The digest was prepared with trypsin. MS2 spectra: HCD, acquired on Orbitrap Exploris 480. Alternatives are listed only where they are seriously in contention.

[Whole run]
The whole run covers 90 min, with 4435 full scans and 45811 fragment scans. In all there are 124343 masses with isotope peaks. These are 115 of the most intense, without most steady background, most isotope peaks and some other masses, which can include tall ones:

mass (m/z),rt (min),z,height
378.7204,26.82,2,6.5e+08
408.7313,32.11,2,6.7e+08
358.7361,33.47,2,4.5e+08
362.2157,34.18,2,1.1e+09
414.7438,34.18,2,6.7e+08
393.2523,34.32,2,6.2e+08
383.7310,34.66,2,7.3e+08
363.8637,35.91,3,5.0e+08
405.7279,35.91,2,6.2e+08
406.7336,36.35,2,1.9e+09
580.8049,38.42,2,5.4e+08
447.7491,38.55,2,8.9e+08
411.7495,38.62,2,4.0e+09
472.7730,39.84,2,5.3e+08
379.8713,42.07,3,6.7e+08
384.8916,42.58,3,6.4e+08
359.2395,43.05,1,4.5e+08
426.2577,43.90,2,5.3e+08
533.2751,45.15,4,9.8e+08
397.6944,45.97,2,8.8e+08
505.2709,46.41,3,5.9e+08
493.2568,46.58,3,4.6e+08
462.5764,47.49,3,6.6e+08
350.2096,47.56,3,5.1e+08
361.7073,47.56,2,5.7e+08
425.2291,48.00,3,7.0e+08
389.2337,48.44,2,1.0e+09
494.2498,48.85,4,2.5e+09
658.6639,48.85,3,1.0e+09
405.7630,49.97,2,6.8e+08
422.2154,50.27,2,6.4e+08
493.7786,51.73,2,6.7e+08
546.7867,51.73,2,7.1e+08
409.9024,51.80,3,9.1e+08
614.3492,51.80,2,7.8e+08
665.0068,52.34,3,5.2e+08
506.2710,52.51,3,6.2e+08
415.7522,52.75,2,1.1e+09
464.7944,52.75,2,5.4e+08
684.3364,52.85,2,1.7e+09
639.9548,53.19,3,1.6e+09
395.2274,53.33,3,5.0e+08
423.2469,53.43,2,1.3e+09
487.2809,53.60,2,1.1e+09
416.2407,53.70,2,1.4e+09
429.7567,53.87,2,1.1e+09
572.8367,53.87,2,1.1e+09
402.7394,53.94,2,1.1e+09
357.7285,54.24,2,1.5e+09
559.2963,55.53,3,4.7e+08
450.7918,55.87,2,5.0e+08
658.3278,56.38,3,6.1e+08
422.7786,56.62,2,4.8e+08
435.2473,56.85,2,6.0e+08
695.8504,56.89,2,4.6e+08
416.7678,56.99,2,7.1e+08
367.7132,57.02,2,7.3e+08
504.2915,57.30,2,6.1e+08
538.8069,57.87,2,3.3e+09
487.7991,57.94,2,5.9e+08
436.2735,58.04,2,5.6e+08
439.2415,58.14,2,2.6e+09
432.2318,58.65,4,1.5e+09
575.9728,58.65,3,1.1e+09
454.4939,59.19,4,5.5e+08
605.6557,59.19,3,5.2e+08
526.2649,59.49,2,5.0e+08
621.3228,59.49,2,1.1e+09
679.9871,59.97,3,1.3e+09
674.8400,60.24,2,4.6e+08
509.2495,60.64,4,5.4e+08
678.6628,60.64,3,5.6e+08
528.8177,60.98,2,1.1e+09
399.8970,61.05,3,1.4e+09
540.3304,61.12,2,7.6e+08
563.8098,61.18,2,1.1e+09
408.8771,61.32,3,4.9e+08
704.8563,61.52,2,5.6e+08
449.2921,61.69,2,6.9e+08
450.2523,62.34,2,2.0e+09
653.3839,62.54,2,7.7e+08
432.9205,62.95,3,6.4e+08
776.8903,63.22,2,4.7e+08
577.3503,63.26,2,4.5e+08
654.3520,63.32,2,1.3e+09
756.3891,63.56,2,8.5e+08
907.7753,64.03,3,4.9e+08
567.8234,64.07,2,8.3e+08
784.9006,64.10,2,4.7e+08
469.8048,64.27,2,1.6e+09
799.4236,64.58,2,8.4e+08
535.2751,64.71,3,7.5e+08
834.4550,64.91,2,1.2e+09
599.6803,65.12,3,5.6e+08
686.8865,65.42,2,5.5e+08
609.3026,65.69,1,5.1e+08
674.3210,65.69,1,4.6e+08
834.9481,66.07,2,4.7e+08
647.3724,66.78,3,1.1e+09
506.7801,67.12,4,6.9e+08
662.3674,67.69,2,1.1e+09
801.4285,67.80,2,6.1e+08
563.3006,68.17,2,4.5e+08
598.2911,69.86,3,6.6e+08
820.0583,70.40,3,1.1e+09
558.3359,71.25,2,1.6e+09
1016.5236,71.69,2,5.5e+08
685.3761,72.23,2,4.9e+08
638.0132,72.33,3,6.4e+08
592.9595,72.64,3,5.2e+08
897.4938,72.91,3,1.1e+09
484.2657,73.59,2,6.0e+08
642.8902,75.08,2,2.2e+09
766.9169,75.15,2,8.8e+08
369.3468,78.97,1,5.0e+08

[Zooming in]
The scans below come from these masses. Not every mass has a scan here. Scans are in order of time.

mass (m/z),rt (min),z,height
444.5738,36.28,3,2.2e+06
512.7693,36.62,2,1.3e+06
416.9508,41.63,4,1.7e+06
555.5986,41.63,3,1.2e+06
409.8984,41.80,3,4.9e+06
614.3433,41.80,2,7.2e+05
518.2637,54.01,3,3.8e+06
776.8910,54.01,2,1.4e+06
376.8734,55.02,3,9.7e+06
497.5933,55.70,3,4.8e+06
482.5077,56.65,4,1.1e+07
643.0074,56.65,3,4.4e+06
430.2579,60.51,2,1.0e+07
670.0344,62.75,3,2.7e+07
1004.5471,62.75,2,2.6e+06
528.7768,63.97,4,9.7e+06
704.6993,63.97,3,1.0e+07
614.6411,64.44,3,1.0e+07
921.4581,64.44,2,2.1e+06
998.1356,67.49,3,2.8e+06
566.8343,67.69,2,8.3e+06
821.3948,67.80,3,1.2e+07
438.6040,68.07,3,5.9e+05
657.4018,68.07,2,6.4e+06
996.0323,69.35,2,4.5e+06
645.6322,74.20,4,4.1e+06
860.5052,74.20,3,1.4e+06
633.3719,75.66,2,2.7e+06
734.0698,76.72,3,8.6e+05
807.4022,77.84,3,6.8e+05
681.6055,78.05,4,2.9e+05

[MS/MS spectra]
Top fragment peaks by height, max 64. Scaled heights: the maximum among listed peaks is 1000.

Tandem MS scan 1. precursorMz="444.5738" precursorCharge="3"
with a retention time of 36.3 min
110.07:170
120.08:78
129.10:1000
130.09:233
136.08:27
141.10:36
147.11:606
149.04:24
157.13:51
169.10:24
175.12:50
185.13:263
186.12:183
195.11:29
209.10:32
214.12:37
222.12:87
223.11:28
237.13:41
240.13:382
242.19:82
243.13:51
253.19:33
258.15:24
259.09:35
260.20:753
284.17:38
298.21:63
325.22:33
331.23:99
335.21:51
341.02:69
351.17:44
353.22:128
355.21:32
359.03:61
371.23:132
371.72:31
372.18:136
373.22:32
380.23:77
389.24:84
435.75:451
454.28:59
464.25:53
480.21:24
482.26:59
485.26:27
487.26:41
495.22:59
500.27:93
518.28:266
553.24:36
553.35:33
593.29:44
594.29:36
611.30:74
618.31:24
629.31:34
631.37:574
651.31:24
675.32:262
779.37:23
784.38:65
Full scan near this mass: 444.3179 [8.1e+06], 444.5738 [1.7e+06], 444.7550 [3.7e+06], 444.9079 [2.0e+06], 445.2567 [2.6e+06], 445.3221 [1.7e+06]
Best candidate: VHEEVGQVVAHK (confident)
Fragment matches: imm. H at 110.07, y1-H2O at 129.10, y1-NH3 at 130.09, y1 at 147.11, b2 at 237.13, y2 at 284.17, y3 at 355.21, y4 at 454.28, b4 at 495.22, y5 at 553.35, b5 at 594.29, b6 at 651.31, b7 at 779.37

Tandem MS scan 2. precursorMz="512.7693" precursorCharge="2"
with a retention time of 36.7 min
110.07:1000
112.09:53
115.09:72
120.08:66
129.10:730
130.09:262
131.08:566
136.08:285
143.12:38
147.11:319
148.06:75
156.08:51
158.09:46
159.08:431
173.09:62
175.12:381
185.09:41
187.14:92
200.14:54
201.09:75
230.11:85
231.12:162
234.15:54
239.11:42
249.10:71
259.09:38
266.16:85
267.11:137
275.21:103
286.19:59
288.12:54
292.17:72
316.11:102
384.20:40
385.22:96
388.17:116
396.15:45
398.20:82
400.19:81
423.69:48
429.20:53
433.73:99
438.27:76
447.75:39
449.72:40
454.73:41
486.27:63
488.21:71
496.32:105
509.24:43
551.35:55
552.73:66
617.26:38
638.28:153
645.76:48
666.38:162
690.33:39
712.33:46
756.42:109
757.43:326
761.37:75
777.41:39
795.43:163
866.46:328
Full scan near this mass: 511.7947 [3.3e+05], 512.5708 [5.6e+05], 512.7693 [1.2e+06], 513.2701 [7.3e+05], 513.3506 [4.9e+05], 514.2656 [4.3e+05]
Best candidate: SAAEDLYKK (confident)
Fragment matches: y1-H2O at 129.10, y1-NH3 at 130.09, a2 at 131.08, imm. Y at 136.08, y1 at 147.11, b2 at 159.08, b3 at 230.11, y2 at 275.21, int(AED) at 316.11, int(AEDL) at 429.20, y7²⁺ at 433.73, y3 at 438.27, y4 at 551.35, y5 at 666.38, y6-H2O at 777.41, y6 at 795.43, y7 at 866.46

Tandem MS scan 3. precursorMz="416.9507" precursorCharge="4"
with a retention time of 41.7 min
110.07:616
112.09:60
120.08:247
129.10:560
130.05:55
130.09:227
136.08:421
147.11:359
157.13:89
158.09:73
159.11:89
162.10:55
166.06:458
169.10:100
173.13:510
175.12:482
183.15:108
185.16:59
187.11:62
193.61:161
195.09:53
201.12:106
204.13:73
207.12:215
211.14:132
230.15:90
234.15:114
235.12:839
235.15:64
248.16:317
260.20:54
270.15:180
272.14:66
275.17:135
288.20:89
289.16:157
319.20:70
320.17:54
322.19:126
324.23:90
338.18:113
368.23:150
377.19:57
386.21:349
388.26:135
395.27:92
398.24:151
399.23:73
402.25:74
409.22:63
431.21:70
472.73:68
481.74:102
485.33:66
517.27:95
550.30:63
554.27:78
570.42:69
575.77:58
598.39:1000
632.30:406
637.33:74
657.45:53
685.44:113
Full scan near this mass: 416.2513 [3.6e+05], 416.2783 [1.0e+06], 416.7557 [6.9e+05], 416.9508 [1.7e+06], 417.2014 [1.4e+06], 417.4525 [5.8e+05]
Best candidate: SLHAIDSHTMGEPNR (confident)
Fragment matches: imm. H at 110.07, imm. R-NH3 at 112.09, y1-NH3 at 158.09, a2 at 173.13, y1 at 175.12, y3²⁺ at 193.61, b2 at 201.12, y2-NH3 at 272.14, y2 at 289.16, b3-H2O at 320.17, int(LHA) at 322.19, b3 at 338.18, y3 at 386.21, b4 at 409.22, b8²⁺ at 431.21, b9-H2O²⁺ at 472.73, b9²⁺ at 481.74, y5-H2O at 554.27, b11²⁺ at 575.77, b6 at 637.33

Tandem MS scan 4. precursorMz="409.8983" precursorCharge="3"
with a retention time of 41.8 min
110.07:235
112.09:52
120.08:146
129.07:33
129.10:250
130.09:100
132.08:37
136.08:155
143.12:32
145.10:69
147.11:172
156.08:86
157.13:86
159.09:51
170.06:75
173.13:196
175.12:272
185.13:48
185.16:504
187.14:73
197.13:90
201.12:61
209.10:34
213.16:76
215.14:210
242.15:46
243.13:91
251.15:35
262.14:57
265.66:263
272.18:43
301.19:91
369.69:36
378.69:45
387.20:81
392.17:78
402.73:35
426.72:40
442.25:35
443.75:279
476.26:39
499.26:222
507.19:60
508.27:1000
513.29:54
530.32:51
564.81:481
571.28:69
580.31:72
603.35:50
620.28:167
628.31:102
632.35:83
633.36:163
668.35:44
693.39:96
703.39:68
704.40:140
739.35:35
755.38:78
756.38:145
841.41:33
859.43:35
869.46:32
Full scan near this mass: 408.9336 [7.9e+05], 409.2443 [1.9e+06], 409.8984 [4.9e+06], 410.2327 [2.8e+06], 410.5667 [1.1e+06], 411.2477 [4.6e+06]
Best candidate: VIEIQDAQRR (confident)
Fragment matches: imm. R-NH3 at 112.09, y1 at 175.12, a2 at 185.16, b2 at 213.16, int(IE-CO) at 215.14, int(IQ) at 242.15, int(IE) at 243.13, y4²⁺ at 265.66, y6-NH3²⁺ at 378.69, y6²⁺ at 387.20, y3-NH3 at 442.25, y7²⁺ at 443.75, y8-H2O²⁺ at 499.26, y8²⁺ at 508.27, y4-NH3 at 513.29, y4 at 530.32, y9²⁺ at 564.81, y5-NH3 at 628.31, y6-NH3 at 756.38, y7-NH3 at 869.46

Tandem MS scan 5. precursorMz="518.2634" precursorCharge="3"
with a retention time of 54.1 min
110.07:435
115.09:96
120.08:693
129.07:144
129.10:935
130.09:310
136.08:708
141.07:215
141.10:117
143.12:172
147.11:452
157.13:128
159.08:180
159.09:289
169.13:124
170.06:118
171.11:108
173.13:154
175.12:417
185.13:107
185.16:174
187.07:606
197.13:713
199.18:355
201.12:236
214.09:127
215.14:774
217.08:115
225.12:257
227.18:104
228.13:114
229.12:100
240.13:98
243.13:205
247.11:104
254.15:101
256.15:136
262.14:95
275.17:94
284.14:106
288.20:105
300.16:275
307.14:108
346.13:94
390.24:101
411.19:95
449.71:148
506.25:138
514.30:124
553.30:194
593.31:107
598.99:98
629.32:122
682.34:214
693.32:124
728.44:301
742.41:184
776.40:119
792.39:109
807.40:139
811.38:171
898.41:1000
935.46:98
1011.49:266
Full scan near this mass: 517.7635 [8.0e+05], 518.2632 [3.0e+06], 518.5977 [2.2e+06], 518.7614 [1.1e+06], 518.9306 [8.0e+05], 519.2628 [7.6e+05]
Best candidate: ELGEIISEEYKDK (confident)
Fragment matches: y1-H2O at 129.10, y1-NH3 at 130.09, imm. Y at 136.08, y1 at 147.11, a2 at 215.14, b2-H2O at 225.12, b2 at 243.13, y2 at 262.14, b3 at 300.16, int(SEE) at 346.13, y3 at 390.24, b4-H2O at 411.19, y7²⁺ at 449.71, y8²⁺ at 506.25, y4 at 553.30, y5 at 682.34, y6 at 811.38, y7 at 898.41

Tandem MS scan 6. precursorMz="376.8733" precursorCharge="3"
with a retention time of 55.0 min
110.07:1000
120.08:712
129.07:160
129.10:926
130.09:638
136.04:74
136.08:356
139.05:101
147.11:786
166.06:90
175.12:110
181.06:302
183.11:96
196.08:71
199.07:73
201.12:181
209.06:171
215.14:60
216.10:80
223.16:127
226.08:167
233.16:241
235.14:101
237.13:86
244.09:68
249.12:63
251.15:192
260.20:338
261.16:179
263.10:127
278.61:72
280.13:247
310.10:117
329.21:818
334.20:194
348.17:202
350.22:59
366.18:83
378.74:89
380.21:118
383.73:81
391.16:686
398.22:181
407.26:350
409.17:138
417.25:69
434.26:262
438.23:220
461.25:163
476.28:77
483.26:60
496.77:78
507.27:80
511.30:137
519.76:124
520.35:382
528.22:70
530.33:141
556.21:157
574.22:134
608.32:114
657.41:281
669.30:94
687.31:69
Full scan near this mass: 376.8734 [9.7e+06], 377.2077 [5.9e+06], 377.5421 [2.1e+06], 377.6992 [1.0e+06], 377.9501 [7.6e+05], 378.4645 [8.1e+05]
Best candidate: ENEVHLFLK (confident)
Fragment matches: imm. H at 110.07, imm. F at 120.08, y1-H2O at 129.10, y1-NH3 at 130.09, y1 at 147.11, a2 at 216.10, int(HL-CO) at 223.16, b2-H2O at 226.08, int(LF-CO) at 233.16, int(VH) at 237.13, b2 at 244.09, int(HL) at 251.15, y2 at 260.20, int(LF) at 261.16, y5²⁺ at 329.21, int(EVH-H2O) at 348.17, int(VHL) at 350.22, int(EVH) at 366.18, y6²⁺ at 378.74, int(HLF) at 398.22, y3 at 407.26, y7-H2O²⁺ at 434.26, int(HLFL) at 511.30, y4 at 520.35, y5 at 657.41

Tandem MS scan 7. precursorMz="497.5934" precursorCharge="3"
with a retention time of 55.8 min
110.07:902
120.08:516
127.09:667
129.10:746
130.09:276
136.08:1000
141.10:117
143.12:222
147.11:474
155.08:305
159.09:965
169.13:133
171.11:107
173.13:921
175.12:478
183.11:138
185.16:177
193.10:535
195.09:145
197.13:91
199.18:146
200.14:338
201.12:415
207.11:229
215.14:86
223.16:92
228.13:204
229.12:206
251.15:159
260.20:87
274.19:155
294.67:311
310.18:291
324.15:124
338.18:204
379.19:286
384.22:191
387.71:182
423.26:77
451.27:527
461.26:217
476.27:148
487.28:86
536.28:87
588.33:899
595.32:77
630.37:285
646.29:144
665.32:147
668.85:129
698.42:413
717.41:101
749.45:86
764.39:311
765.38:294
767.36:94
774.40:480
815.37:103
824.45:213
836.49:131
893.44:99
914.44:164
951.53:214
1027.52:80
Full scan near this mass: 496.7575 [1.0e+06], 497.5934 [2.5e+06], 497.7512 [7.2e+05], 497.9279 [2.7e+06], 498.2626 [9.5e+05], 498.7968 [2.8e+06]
Best candidate: GPFTDHSGGLVIYK (confident)
Fragment matches: imm. H at 110.07, imm. F at 120.08, a2 at 127.09, y1-H2O at 129.10, y1-NH3 at 130.09, imm. Y at 136.08, y1 at 147.11, b2 at 155.08, int(GGL) at 228.13, y2 at 310.18, y3 at 423.26, y9²⁺ at 487.28, y11²⁺ at 595.32, y12²⁺ at 668.85, y7 at 749.45, y8 at 836.49

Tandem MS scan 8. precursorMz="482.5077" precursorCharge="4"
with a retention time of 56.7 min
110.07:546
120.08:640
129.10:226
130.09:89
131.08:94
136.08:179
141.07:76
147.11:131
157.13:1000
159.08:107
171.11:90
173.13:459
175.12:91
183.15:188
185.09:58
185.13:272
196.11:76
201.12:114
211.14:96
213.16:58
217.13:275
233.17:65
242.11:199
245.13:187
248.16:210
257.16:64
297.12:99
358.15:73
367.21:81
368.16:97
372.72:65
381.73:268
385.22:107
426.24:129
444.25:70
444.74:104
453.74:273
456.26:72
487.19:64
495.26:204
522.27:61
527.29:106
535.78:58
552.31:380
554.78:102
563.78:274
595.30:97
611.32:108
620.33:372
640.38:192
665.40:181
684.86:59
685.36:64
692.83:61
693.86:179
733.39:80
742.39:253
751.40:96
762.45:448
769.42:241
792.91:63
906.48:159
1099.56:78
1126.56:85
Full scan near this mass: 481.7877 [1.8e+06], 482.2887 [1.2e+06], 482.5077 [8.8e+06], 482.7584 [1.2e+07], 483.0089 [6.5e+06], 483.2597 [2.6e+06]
Best candidate: ALGTTPFLGYHELAAHTK (confident)
Fragment matches: imm. H at 110.07, imm. F at 120.08, y1-H2O at 129.10, y1-NH3 at 130.09, int(GT-CO) at 131.08, imm. Y at 136.08, int(GT-H2O) at 141.07, y1 at 147.11, a2 at 157.13, int(GT) at 159.08, int(LG) at 171.11, b2 at 185.13, int(PF-CO) at 217.13, int(PF) at 245.13, y2 at 248.16, int(GYH) at 358.15, y3-H2O at 367.21, y3 at 385.22, b5-H2O at 426.24, b5 at 444.25, y8-H2O²⁺ at 444.74, y8²⁺ at 453.74, y4 at 456.26, int(GYHE) at 487.19, y13³⁺ at 495.26, y5 at 527.29, y10-H2O²⁺ at 554.78, y10²⁺ at 563.78, y11-H2O²⁺ at 611.32, y11²⁺ at 620.33, y6 at 640.38, y12-H2O²⁺ at 684.86, y12-H2O²⁺+i at 685.36, y12²⁺ at 693.86, y13-H2O²⁺ at 733.39, y13²⁺ at 742.39, y7-H2O at 751.40, y7 at 769.42, y14²⁺ at 792.91, y8 at 906.48, y10 at 1126.56

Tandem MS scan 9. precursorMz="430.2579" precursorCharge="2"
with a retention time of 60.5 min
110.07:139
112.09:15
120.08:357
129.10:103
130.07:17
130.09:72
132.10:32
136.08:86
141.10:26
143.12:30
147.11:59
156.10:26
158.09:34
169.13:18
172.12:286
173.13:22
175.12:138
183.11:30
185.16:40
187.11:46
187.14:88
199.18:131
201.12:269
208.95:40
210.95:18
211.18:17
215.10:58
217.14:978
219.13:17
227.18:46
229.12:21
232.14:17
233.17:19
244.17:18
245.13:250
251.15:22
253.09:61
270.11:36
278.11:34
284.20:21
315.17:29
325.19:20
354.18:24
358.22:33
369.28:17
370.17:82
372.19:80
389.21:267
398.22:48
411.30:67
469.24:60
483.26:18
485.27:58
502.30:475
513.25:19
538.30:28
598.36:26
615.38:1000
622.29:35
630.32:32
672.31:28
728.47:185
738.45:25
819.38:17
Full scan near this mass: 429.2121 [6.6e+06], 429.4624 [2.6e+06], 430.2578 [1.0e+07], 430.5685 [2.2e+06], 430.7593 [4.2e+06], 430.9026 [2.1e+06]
Best candidate: MILNQLK (probable)
Fragment matches: y1-H2O at 129.10, y1-NH3 at 130.09, y1 at 147.11, int(IL-CO) at 199.18, a2 at 217.14, int(IL) at 227.18, b2 at 245.13, b3 at 358.22, y4-NH3 at 485.27, y4 at 502.30, y5-NH3 at 598.36, y5 at 615.38, y6 at 728.47

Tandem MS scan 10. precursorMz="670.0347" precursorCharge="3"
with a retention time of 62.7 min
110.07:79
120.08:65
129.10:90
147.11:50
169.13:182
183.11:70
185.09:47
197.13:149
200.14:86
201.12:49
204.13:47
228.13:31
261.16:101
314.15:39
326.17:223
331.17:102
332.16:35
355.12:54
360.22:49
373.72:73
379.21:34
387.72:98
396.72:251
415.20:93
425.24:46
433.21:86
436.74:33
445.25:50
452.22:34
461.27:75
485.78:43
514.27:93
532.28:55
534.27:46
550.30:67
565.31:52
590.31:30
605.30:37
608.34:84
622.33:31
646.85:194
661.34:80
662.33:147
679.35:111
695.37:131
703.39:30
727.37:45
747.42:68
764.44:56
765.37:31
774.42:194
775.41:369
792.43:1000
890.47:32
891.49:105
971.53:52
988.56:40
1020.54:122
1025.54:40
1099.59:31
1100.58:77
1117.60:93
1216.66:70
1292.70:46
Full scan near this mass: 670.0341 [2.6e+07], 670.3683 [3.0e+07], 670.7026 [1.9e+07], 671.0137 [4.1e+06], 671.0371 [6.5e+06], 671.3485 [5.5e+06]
Best candidate: QVSVHAGIPVEVPSFTVNK (confident)
Fragment matches: imm. H at 110.07, imm. F at 120.08, y1-H2O at 129.10, y1 at 147.11, int(PV-CO) at 169.13, int(TV-H2O) at 183.11, int(PS) at 185.09, int(PV) at 197.13, a2 at 200.14, int(TV) at 201.12, b2 at 228.13, y2 at 261.16, int(PSF-H2O) at 314.15, int(PVE) at 326.17, b7-H2O²⁺ at 331.17, int(PSF) at 332.16, y3 at 360.22, int(HAGI) at 379.21, b8-H2O²⁺ at 387.72, b8²⁺ at 396.72, int(PVEV) at 425.24, int(PSFT) at 433.21, b9-NH3²⁺ at 436.74, b9²⁺ at 445.25, y4 at 461.27, b10-H2O²⁺ at 485.78, int(PSFTV) at 532.28, b5-NH3 at 534.27, b11-H2O²⁺ at 550.30, y16³⁺ at 565.31, b6-NH3 at 605.30, y5 at 608.34, b6 at 622.33, b7-H2O at 661.34, b7-NH3 at 662.33, b7 at 679.35, y6 at 695.37, a8 at 764.44, b15²⁺ at 774.42, b8-NH3 at 775.41, b8 at 792.43, y8 at 891.49, b10-NH3 at 971.53, b10 at 988.56, y9 at 1020.54, b11-H2O at 1099.59, b11-NH3 at 1100.58, b11 at 1117.60, b12 at 1216.66
Probable second peptide in the scan: QENFSLPGLGQIHADTVGK/3 at m/z 671.01, with y2 at 204.13, y6 at 590.31, y7 at 727.37, y10 at 1025.54, y13 at 1292.70

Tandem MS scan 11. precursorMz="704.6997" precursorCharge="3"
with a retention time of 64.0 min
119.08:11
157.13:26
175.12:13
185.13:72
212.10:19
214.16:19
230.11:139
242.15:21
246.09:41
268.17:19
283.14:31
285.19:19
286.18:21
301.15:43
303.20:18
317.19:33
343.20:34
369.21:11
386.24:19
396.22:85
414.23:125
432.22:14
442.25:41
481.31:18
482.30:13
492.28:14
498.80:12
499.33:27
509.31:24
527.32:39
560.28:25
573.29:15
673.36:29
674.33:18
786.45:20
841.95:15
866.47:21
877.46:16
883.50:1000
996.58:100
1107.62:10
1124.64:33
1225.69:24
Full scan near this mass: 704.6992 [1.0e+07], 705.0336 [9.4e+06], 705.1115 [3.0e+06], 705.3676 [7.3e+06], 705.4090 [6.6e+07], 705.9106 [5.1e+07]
Best candidate: MNLAGMIDHTLLKPEATEK (possible)
Fragment matches: b2 at 246.09, y6 at 674.33, y15²⁺ at 841.95, y16²⁺ at 877.46

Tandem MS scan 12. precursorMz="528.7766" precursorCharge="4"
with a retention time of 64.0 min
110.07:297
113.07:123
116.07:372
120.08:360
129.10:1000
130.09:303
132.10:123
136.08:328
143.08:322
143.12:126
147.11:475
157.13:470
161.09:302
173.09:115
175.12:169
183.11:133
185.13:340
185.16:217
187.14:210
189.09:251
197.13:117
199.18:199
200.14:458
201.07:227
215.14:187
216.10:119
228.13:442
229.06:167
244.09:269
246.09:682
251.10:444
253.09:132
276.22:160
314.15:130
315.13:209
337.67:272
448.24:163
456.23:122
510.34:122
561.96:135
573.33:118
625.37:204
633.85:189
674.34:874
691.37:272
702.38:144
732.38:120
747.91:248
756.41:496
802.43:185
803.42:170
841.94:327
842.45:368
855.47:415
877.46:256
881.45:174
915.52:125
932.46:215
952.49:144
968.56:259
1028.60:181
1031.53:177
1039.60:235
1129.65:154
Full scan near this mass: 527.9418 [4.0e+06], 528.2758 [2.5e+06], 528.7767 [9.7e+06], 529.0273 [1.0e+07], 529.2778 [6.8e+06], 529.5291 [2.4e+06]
Best candidate: MNLAGMIDHTLLKPEATEK (confident)
Fragment matches: imm. H at 110.07, y1-H2O at 129.10, y1-NH3 at 130.09, y1 at 147.11, b2-NH3 at 229.06, b2 at 246.09, y6²⁺ at 337.67, y4 at 448.24, y11²⁺ at 633.85, y6 at 674.34, y12²⁺ at 691.37, y13²⁺ at 747.91, y7 at 802.43, y15²⁺ at 841.94, y15²⁺+i at 842.45, y16²⁺ at 877.46, y8 at 915.52, y9 at 1028.60, y10 at 1129.65

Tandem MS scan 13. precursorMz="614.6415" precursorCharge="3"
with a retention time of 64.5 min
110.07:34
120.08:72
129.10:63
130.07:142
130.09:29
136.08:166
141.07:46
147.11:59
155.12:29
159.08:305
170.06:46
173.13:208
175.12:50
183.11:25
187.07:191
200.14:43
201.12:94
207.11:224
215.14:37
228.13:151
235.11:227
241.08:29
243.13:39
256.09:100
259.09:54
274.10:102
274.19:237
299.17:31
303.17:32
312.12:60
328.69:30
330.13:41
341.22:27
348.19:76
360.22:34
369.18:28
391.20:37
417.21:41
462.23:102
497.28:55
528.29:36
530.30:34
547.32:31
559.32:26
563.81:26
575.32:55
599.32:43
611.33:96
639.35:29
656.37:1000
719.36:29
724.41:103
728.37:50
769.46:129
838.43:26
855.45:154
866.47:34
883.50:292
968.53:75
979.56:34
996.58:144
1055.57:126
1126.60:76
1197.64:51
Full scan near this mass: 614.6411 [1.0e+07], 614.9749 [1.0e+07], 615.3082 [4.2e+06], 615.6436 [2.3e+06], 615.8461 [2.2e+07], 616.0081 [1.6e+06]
Best candidate: DASIEEAASLMINHNVK (confident)
Fragment matches: imm. H at 110.07, y1-H2O at 129.10, y1-NH3 at 130.09, y1 at 147.11, a2 at 159.08, b2 at 187.07, b3-H2O at 256.09, b3 at 274.10, int(EEA-H2O) at 312.12, int(EEA) at 330.13, y3 at 360.22, b4-H2O at 369.18, y4 at 497.28, y9²⁺ at 528.29, y10²⁺ at 563.81, y11²⁺ at 599.32, y5 at 611.33, y13-H2O²⁺ at 719.36, y6 at 724.41, y13²⁺ at 728.37, y7-NH3 at 838.43, y7 at 855.45, y8 at 968.53, y9 at 1055.57, y10 at 1126.60, y11 at 1197.64

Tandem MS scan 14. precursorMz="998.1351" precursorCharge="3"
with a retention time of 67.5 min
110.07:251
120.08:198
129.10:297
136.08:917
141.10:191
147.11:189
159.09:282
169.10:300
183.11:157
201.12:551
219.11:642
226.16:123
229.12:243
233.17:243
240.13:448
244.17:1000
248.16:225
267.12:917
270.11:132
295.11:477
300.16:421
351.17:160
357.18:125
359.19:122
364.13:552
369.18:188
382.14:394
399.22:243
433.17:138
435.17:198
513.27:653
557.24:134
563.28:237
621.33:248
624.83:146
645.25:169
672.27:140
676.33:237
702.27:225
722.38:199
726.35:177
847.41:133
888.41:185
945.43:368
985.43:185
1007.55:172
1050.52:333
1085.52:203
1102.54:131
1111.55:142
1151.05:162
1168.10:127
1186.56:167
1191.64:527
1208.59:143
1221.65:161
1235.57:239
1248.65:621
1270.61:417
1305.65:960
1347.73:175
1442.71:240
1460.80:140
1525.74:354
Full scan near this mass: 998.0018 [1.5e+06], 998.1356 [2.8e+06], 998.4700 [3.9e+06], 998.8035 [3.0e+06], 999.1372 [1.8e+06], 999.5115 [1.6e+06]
Best candidate: YMSAPAAMADDAIEIHPGTPNIYWETK (confident)
Fragment matches: imm. H at 110.07, y1-H2O at 129.10, imm. Y at 136.08, y1 at 147.11, imm. W at 159.09, int(APA) at 240.13, y2 at 248.16, a2 at 267.12, b2 at 295.11, int(DAI) at 300.16, y3-H2O at 359.19, b3-H2O at 364.13, b3 at 382.14, b4-H2O at 435.17, int(PAAMAD) at 557.24, y4 at 563.28, y5 at 726.35, y8 at 1050.52, y19²⁺ at 1085.52, y20²⁺ at 1151.05, y21²⁺ at 1186.56, y10 at 1208.59, y23²⁺ at 1270.61, y11 at 1305.65, y12 at 1442.71

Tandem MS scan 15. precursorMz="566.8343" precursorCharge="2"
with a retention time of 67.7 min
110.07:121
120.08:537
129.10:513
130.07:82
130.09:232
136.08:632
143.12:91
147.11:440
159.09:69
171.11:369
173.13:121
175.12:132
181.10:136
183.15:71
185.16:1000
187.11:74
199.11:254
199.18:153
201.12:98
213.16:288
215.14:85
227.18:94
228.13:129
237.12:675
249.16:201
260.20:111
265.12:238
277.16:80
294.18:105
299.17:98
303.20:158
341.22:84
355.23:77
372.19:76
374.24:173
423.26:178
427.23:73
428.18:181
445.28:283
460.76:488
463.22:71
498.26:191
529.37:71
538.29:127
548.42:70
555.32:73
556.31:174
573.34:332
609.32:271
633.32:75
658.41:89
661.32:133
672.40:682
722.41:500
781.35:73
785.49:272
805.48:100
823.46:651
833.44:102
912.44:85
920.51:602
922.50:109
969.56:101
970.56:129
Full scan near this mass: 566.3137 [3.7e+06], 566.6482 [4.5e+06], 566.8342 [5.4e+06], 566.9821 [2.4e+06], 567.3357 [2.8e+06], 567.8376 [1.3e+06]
Best candidate: VLPTLADYLK (confident)
Fragment matches: y1-H2O at 129.10, y1-NH3 at 130.09, imm. Y at 136.08, y1 at 147.11, a2 at 185.16, b2 at 213.16, y2 at 260.20, y3 at 423.26, y8²⁺ at 460.76, int(LADY) at 463.22, int(PTLAD) at 498.26, y4 at 538.29, y5 at 609.32, int(PTLADY) at 661.32, y6 at 722.41, y7 at 823.46, y8 at 920.51

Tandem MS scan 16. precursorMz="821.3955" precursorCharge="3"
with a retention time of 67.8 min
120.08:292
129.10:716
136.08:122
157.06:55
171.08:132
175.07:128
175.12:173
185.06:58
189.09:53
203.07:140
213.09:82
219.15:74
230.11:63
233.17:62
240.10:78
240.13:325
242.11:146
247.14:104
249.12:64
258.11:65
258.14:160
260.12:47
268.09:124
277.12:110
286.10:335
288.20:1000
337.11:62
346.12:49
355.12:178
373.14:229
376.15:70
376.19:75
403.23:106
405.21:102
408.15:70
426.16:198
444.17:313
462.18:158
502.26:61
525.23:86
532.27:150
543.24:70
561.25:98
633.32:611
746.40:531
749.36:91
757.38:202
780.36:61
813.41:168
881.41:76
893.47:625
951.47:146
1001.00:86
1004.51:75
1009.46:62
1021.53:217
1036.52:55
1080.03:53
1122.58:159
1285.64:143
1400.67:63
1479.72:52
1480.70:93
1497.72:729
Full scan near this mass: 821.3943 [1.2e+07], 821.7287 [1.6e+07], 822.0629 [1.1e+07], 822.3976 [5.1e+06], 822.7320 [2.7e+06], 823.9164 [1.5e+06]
Best candidate: DSTSAVFEKPDYTQFLTEDIR (confident)
Fragment matches: imm. F at 120.08, imm. Y at 136.08, int(ST-H2O) at 171.08, a2 at 175.07, y1 at 175.12, b2-H2O at 185.06, int(ST) at 189.09, b2 at 203.07, int(PD) at 213.09, int(VF-CO) at 219.15, int(TQ) at 230.11, int(EK-H2O) at 240.13, int(TSA-H2O) at 242.11, int(VF) at 247.14, int(FE-CO) at 249.12, int(EK) at 258.14, int(TSA) at 260.12, int(FE) at 277.12, b3-H2O at 286.10, y2 at 288.20, int(TED) at 346.12, b4-H2O at 373.14, int(PDY) at 376.15, int(VFE) at 376.19, y3 at 403.23, int(FEK) at 405.21, b5-H2O at 444.17, b5 at 462.18, y8-H2O²⁺ at 502.26, y4 at 532.27, b6-H2O at 543.24, b6 at 561.25, y5 at 633.32, y6 at 746.40, y12²⁺ at 749.36, y13²⁺ at 813.41, y7 at 893.47, y15²⁺ at 951.47, y16²⁺ at 1001.00, y8-NH3 at 1004.51, y8 at 1021.53, y17²⁺ at 1036.52, y18²⁺ at 1080.03, y9 at 1122.58, y10 at 1285.64, y11 at 1400.67, y12-H2O at 1479.72, y12-NH3 at 1480.70, y12 at 1497.72

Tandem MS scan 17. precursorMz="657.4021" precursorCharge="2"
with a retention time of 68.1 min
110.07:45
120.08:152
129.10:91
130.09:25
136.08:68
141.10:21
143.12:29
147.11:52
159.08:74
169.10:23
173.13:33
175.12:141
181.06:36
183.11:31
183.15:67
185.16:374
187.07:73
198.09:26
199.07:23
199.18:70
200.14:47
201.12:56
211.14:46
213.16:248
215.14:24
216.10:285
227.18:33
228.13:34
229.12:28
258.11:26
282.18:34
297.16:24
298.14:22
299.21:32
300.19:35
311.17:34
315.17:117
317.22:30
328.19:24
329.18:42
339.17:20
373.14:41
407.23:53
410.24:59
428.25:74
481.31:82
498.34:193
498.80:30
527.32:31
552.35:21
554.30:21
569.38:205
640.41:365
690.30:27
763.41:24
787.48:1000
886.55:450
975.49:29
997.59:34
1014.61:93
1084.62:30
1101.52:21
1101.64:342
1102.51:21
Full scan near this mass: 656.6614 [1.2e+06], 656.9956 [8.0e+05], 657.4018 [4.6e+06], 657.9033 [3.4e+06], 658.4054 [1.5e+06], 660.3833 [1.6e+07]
Best candidate: VLSQVFAAPLIR (confident)
Fragment matches: imm. F at 120.08, int(AP-CO) at 141.10, int(AP) at 169.10, int(LS-CO) at 173.13, y1 at 175.12, int(LS-H2O) at 183.11, int(PL-CO) at 183.15, a2 at 185.16, int(SQ-H2O) at 198.09, int(LI-CO) at 199.18, int(QV-CO) at 200.14, int(LS) at 201.12, int(PL) at 211.14, b2 at 213.16, int(SQ) at 216.10, int(LI) at 227.18, int(QV) at 228.13, b3-H2O at 282.18, int(SQV-H2O) at 297.16, b3 at 300.19, int(LSQ-H2O) at 311.17, int(SQV) at 315.17, int(LSQ) at 329.18, b4-H2O at 410.24, b4 at 428.25, y4-NH3 at 481.31, y4 at 498.34, b5 at 527.32, y5-NH3 at 552.35, y5 at 569.38, y6 at 640.41, y7 at 787.48, y8 at 886.55, y9-NH3 at 997.59, y9 at 1014.61, y10-NH3 at 1084.62, y10 at 1101.64

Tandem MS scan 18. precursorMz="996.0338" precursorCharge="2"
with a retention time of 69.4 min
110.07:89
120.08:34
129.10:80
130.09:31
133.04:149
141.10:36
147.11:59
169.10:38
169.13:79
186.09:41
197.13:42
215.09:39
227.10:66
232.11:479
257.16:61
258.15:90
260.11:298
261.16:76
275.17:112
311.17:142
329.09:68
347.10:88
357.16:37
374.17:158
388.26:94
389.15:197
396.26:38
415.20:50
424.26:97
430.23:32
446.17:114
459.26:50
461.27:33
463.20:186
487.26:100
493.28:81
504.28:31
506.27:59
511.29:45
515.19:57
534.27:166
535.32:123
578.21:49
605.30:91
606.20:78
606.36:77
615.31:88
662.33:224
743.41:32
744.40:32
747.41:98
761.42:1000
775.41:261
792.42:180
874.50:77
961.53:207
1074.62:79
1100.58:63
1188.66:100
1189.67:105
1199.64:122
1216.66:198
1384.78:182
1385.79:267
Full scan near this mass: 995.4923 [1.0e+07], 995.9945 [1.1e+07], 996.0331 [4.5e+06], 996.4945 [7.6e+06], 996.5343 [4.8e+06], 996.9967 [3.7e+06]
Relative to scan 10, the neutral mass is about 17.03 Da lighter. Shared peaks include scan 10's y1, y2 and y4. Moved by the same mass: scan 10's b6 to 605.30, b7 to 662.33, b8 to 775.41, b11 to 1100.58, b12 to 1199.64.
Best candidate: [Gln->pyro-Glu]-QVSVHAGIPVEVPSFTVNK (confident)
Fragment matches: imm. H at 110.07, imm. F at 120.08, y1-H2O at 129.10, y1-NH3 at 130.09, y1 at 147.11, y2 at 261.16, y4 at 461.27, a5 at 506.27, b5 at 534.27, b6 at 605.30, b7 at 662.33, a8 at 747.41, b8 at 775.41, y7 at 792.42, b11 at 1100.58, b12 at 1199.64, y11 at 1216.66
Probable second peptide in the scan: C[Carbamidomethyl]VEGC[Carbamidomethyl]PVNISIPEFIQK/2 at m/z 995.49, with b2 at 260.11, y2 at 275.17, y3 at 388.26, b3 at 389.15, b4 at 446.17, y4 at 535.32, b5 at 606.20, y6 at 761.42, y7 at 874.50, y8 at 961.53, y9 at 1074.62, y10 at 1188.66, y12 at 1384.78

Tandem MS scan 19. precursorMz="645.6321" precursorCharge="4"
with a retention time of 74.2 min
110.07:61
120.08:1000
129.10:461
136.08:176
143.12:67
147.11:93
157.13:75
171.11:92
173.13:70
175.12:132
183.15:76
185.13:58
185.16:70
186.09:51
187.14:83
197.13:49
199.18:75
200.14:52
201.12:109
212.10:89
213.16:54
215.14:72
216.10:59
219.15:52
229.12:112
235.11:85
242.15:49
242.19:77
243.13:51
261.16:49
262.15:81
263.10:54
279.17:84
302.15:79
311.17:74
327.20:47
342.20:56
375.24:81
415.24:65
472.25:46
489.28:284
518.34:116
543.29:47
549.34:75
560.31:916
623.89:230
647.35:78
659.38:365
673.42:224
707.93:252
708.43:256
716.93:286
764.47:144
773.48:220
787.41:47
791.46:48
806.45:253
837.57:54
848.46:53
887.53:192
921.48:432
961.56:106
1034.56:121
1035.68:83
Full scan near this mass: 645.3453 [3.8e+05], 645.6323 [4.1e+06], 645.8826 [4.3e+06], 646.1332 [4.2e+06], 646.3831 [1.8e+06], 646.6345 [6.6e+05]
Best candidate: LKGLAVRVPTPNVSLIDFVANLSR (confident)
Fragment matches: imm. F at 120.08, int(GL-CO) at 143.12, int(LA-CO) at 157.13, int(GL) at 171.11, int(SL-CO) at 173.13, y1 at 175.12, int(LA) at 185.13, int(AN) at 186.09, int(VP) at 197.13, int(SL) at 201.12, int(PN) at 212.10, int(ID) at 229.12, int(DF-CO) at 235.11, int(GLA) at 242.15, b2 at 242.19, y2 at 262.15, int(DF) at 263.10, int(PNV) at 311.17, int(LID) at 342.20, y3 at 375.24, y4-NH3 at 472.25, y4 at 489.28, b10²⁺ at 518.34, y5-NH3 at 543.29, y5 at 560.31, b12²⁺ at 623.89, y6 at 659.38, b13²⁺ at 673.42, b14-H2O²⁺ at 707.93, b14-H2O²⁺+i at 708.43, b14²⁺ at 716.93, b15-H2O²⁺ at 764.47, b15²⁺ at 773.48, y7 at 806.45, b8 at 837.57, b17²⁺ at 887.53, y8 at 921.48, y9 at 1034.56

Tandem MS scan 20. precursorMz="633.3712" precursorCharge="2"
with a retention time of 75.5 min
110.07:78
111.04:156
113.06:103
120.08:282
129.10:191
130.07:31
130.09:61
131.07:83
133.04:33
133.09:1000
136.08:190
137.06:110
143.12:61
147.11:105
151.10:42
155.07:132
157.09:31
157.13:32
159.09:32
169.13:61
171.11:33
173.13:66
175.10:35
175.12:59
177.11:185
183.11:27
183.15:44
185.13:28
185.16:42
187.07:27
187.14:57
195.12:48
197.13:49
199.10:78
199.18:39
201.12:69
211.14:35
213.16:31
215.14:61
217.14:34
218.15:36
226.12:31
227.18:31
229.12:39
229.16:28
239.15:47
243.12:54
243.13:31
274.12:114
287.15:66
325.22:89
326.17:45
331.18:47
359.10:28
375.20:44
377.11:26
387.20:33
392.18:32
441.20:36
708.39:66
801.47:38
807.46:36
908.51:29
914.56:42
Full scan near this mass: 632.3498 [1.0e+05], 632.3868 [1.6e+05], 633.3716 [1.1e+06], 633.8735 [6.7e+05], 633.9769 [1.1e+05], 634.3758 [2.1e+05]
Best candidate: unknown

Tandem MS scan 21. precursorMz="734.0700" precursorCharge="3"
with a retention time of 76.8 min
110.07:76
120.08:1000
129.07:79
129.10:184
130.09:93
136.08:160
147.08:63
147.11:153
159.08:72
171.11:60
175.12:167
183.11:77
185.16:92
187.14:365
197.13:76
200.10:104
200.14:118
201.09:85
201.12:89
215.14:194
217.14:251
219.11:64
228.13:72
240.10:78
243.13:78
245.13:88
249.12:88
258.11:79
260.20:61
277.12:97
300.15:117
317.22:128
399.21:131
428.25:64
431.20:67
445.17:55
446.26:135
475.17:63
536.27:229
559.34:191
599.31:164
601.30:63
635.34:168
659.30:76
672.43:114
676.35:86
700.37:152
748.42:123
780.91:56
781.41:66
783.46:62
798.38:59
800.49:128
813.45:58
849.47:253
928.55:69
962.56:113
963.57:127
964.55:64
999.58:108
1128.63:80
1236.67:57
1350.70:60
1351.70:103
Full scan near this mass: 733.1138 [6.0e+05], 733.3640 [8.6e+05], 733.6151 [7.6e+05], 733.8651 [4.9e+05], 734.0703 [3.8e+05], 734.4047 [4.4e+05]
Best candidate: MLGEIGVLTSAEAQQIIEGLK (confident)
Fragment matches: y1-H2O at 129.10, y1-NH3 at 130.09, y1 at 147.11, a2 at 217.14, b2 at 245.13, y2 at 260.20, int(LGE) at 300.15, y3 at 317.22, y4-H2O at 428.25, b4 at 431.20, y4 at 446.26, y5 at 559.34, b6 at 601.30, y12-NH3²⁺ at 635.34, y6 at 672.43, b7 at 700.37, y7-NH3 at 783.46, y7 at 800.49, b8 at 813.45, y8 at 928.55, y9 at 999.58, y10 at 1128.63

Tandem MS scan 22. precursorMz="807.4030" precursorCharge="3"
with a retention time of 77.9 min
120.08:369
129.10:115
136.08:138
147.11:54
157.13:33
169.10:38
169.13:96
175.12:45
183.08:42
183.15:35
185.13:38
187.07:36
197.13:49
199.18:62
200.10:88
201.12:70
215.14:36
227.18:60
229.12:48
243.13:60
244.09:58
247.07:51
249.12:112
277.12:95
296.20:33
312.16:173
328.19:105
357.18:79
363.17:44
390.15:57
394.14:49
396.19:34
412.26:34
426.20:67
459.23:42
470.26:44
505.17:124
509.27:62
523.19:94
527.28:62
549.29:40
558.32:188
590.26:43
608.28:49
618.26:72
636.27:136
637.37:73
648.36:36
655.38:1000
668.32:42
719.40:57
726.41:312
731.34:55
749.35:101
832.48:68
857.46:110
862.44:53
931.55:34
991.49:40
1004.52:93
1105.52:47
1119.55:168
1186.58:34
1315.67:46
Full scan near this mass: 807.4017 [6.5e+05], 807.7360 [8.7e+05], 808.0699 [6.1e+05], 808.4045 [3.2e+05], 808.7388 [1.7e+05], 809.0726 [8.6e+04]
Best candidate: EFMDIILENPVDFMAPPGGSIK (confident)
Fragment matches: imm. F at 120.08, y1-H2O at 129.10, y1 at 147.11, int(AP) at 169.10, int(PV-CO) at 169.13, int(PV) at 197.13, int(II-CO) at 199.18, int(SI) at 201.12, int(LE-CO) at 215.14, int(II) at 227.18, int(DI) at 229.12, int(LE) at 243.13, int(EN) at 244.09, int(MD) at 247.07, a2 at 249.12, b2 at 277.12, int(PVD) at 312.16, y7²⁺ at 328.19, int(LEN) at 357.18, b3-H2O at 390.15, int(FMD) at 394.14, int(PPGGS) at 396.19, int(NPVD) at 426.20, int(PVDF) at 459.23, int(ILEN) at 470.26, b4-H2O at 505.17, int(PPGGSI) at 509.27, b4 at 523.19, y6 at 558.32, int(PVDFM) at 590.26, a5 at 608.28, b5-H2O at 618.26, b5 at 636.27, y7-H2O at 637.37, y7 at 655.38, y8 at 726.41, b6-H2O at 731.34, b6 at 749.35, y9 at 857.46, b7 at 862.44, b8 at 991.49, y10 at 1004.52, b9 at 1105.52, y11 at 1119.55, y13 at 1315.67

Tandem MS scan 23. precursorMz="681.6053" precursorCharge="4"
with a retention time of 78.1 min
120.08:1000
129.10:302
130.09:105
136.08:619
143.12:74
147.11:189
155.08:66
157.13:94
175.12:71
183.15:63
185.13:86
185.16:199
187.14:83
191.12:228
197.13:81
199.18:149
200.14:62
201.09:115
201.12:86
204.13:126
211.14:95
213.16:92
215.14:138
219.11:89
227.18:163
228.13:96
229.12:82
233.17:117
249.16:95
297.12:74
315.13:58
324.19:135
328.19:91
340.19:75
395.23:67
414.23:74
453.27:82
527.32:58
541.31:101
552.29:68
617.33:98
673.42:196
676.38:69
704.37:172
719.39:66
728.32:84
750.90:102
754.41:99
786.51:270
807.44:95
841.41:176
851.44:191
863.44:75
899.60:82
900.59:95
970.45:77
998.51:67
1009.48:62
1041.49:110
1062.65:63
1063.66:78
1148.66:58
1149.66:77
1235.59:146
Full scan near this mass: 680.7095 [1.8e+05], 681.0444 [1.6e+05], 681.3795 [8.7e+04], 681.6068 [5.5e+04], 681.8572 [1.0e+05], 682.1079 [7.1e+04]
Best candidate: DRGIVYFFSMATSFTKAALGAEGVGK (probable)
Fragment matches: imm. F at 120.08, y1-H2O at 129.10, y1-NH3 at 130.09, imm. Y at 136.08, y1 at 147.11, y2 at 204.13, int(GAEG) at 315.13, b5 at 541.31, y7 at 617.33, b6 at 704.37, y16²⁺ at 754.41, b7 at 851.44, y18²⁺ at 863.44, b8 at 998.51
Probable second peptide in the scan: AFGGSDSLATAYIITQAILK/3 at m/z 680.71, with b2 at 219.11, y6 at 673.42, y7 at 786.51, y8 at 899.60, y9 at 1062.65

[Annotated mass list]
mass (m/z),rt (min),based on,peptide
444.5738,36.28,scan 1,VHEEVGQVVAHK
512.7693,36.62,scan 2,SAAEDLYKK
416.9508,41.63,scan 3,SLHAIDSHTMGEPNR
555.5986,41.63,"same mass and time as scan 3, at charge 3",SLHAIDSHTMGEPNR
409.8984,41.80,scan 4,VIEIQDAQRR
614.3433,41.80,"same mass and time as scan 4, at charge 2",VIEIQDAQRR
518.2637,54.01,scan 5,ELGEIISEEYKDK
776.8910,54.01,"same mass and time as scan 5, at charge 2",ELGEIISEEYKDK
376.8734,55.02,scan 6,ENEVHLFLK
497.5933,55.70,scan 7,GPFTDHSGGLVIYK
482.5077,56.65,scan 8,ALGTTPFLGYHELAAHTK
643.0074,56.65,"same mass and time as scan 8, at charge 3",ALGTTPFLGYHELAAHTK
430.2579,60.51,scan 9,MILNQLK
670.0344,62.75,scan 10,QVSVHAGIPVEVPSFTVNK
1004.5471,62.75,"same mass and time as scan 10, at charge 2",QVSVHAGIPVEVPSFTVNK
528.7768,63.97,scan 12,MNLAGMIDHTLLKPEATEK
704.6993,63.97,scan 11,MNLAGMIDHTLLKPEATEK (uncertain)
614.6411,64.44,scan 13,DASIEEAASLMINHNVK
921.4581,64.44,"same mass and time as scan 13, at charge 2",DASIEEAASLMINHNVK
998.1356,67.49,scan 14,YMSAPAAMADDAIEIHPGTPNIYWETK
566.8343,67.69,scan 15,VLPTLADYLK
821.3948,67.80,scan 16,DSTSAVFEKPDYTQFLTEDIR
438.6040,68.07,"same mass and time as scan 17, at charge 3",VLSQVFAAPLIR
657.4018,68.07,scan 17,VLSQVFAAPLIR
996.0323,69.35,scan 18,[Gln->pyro-Glu]-QVSVHAGIPVEVPSFTVNK
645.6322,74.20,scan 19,LKGLAVRVPTPNVSLIDFVANLSR
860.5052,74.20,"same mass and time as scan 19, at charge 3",LKGLAVRVPTPNVSLIDFVANLSR
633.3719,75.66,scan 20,unknown
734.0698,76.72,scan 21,MLGEIGVLTSAEAQQIIEGLK
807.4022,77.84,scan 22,EFMDIILENPVDFMAPPGGSIK
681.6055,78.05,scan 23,DRGIVYFFSMATSFTKAALGAEGVGK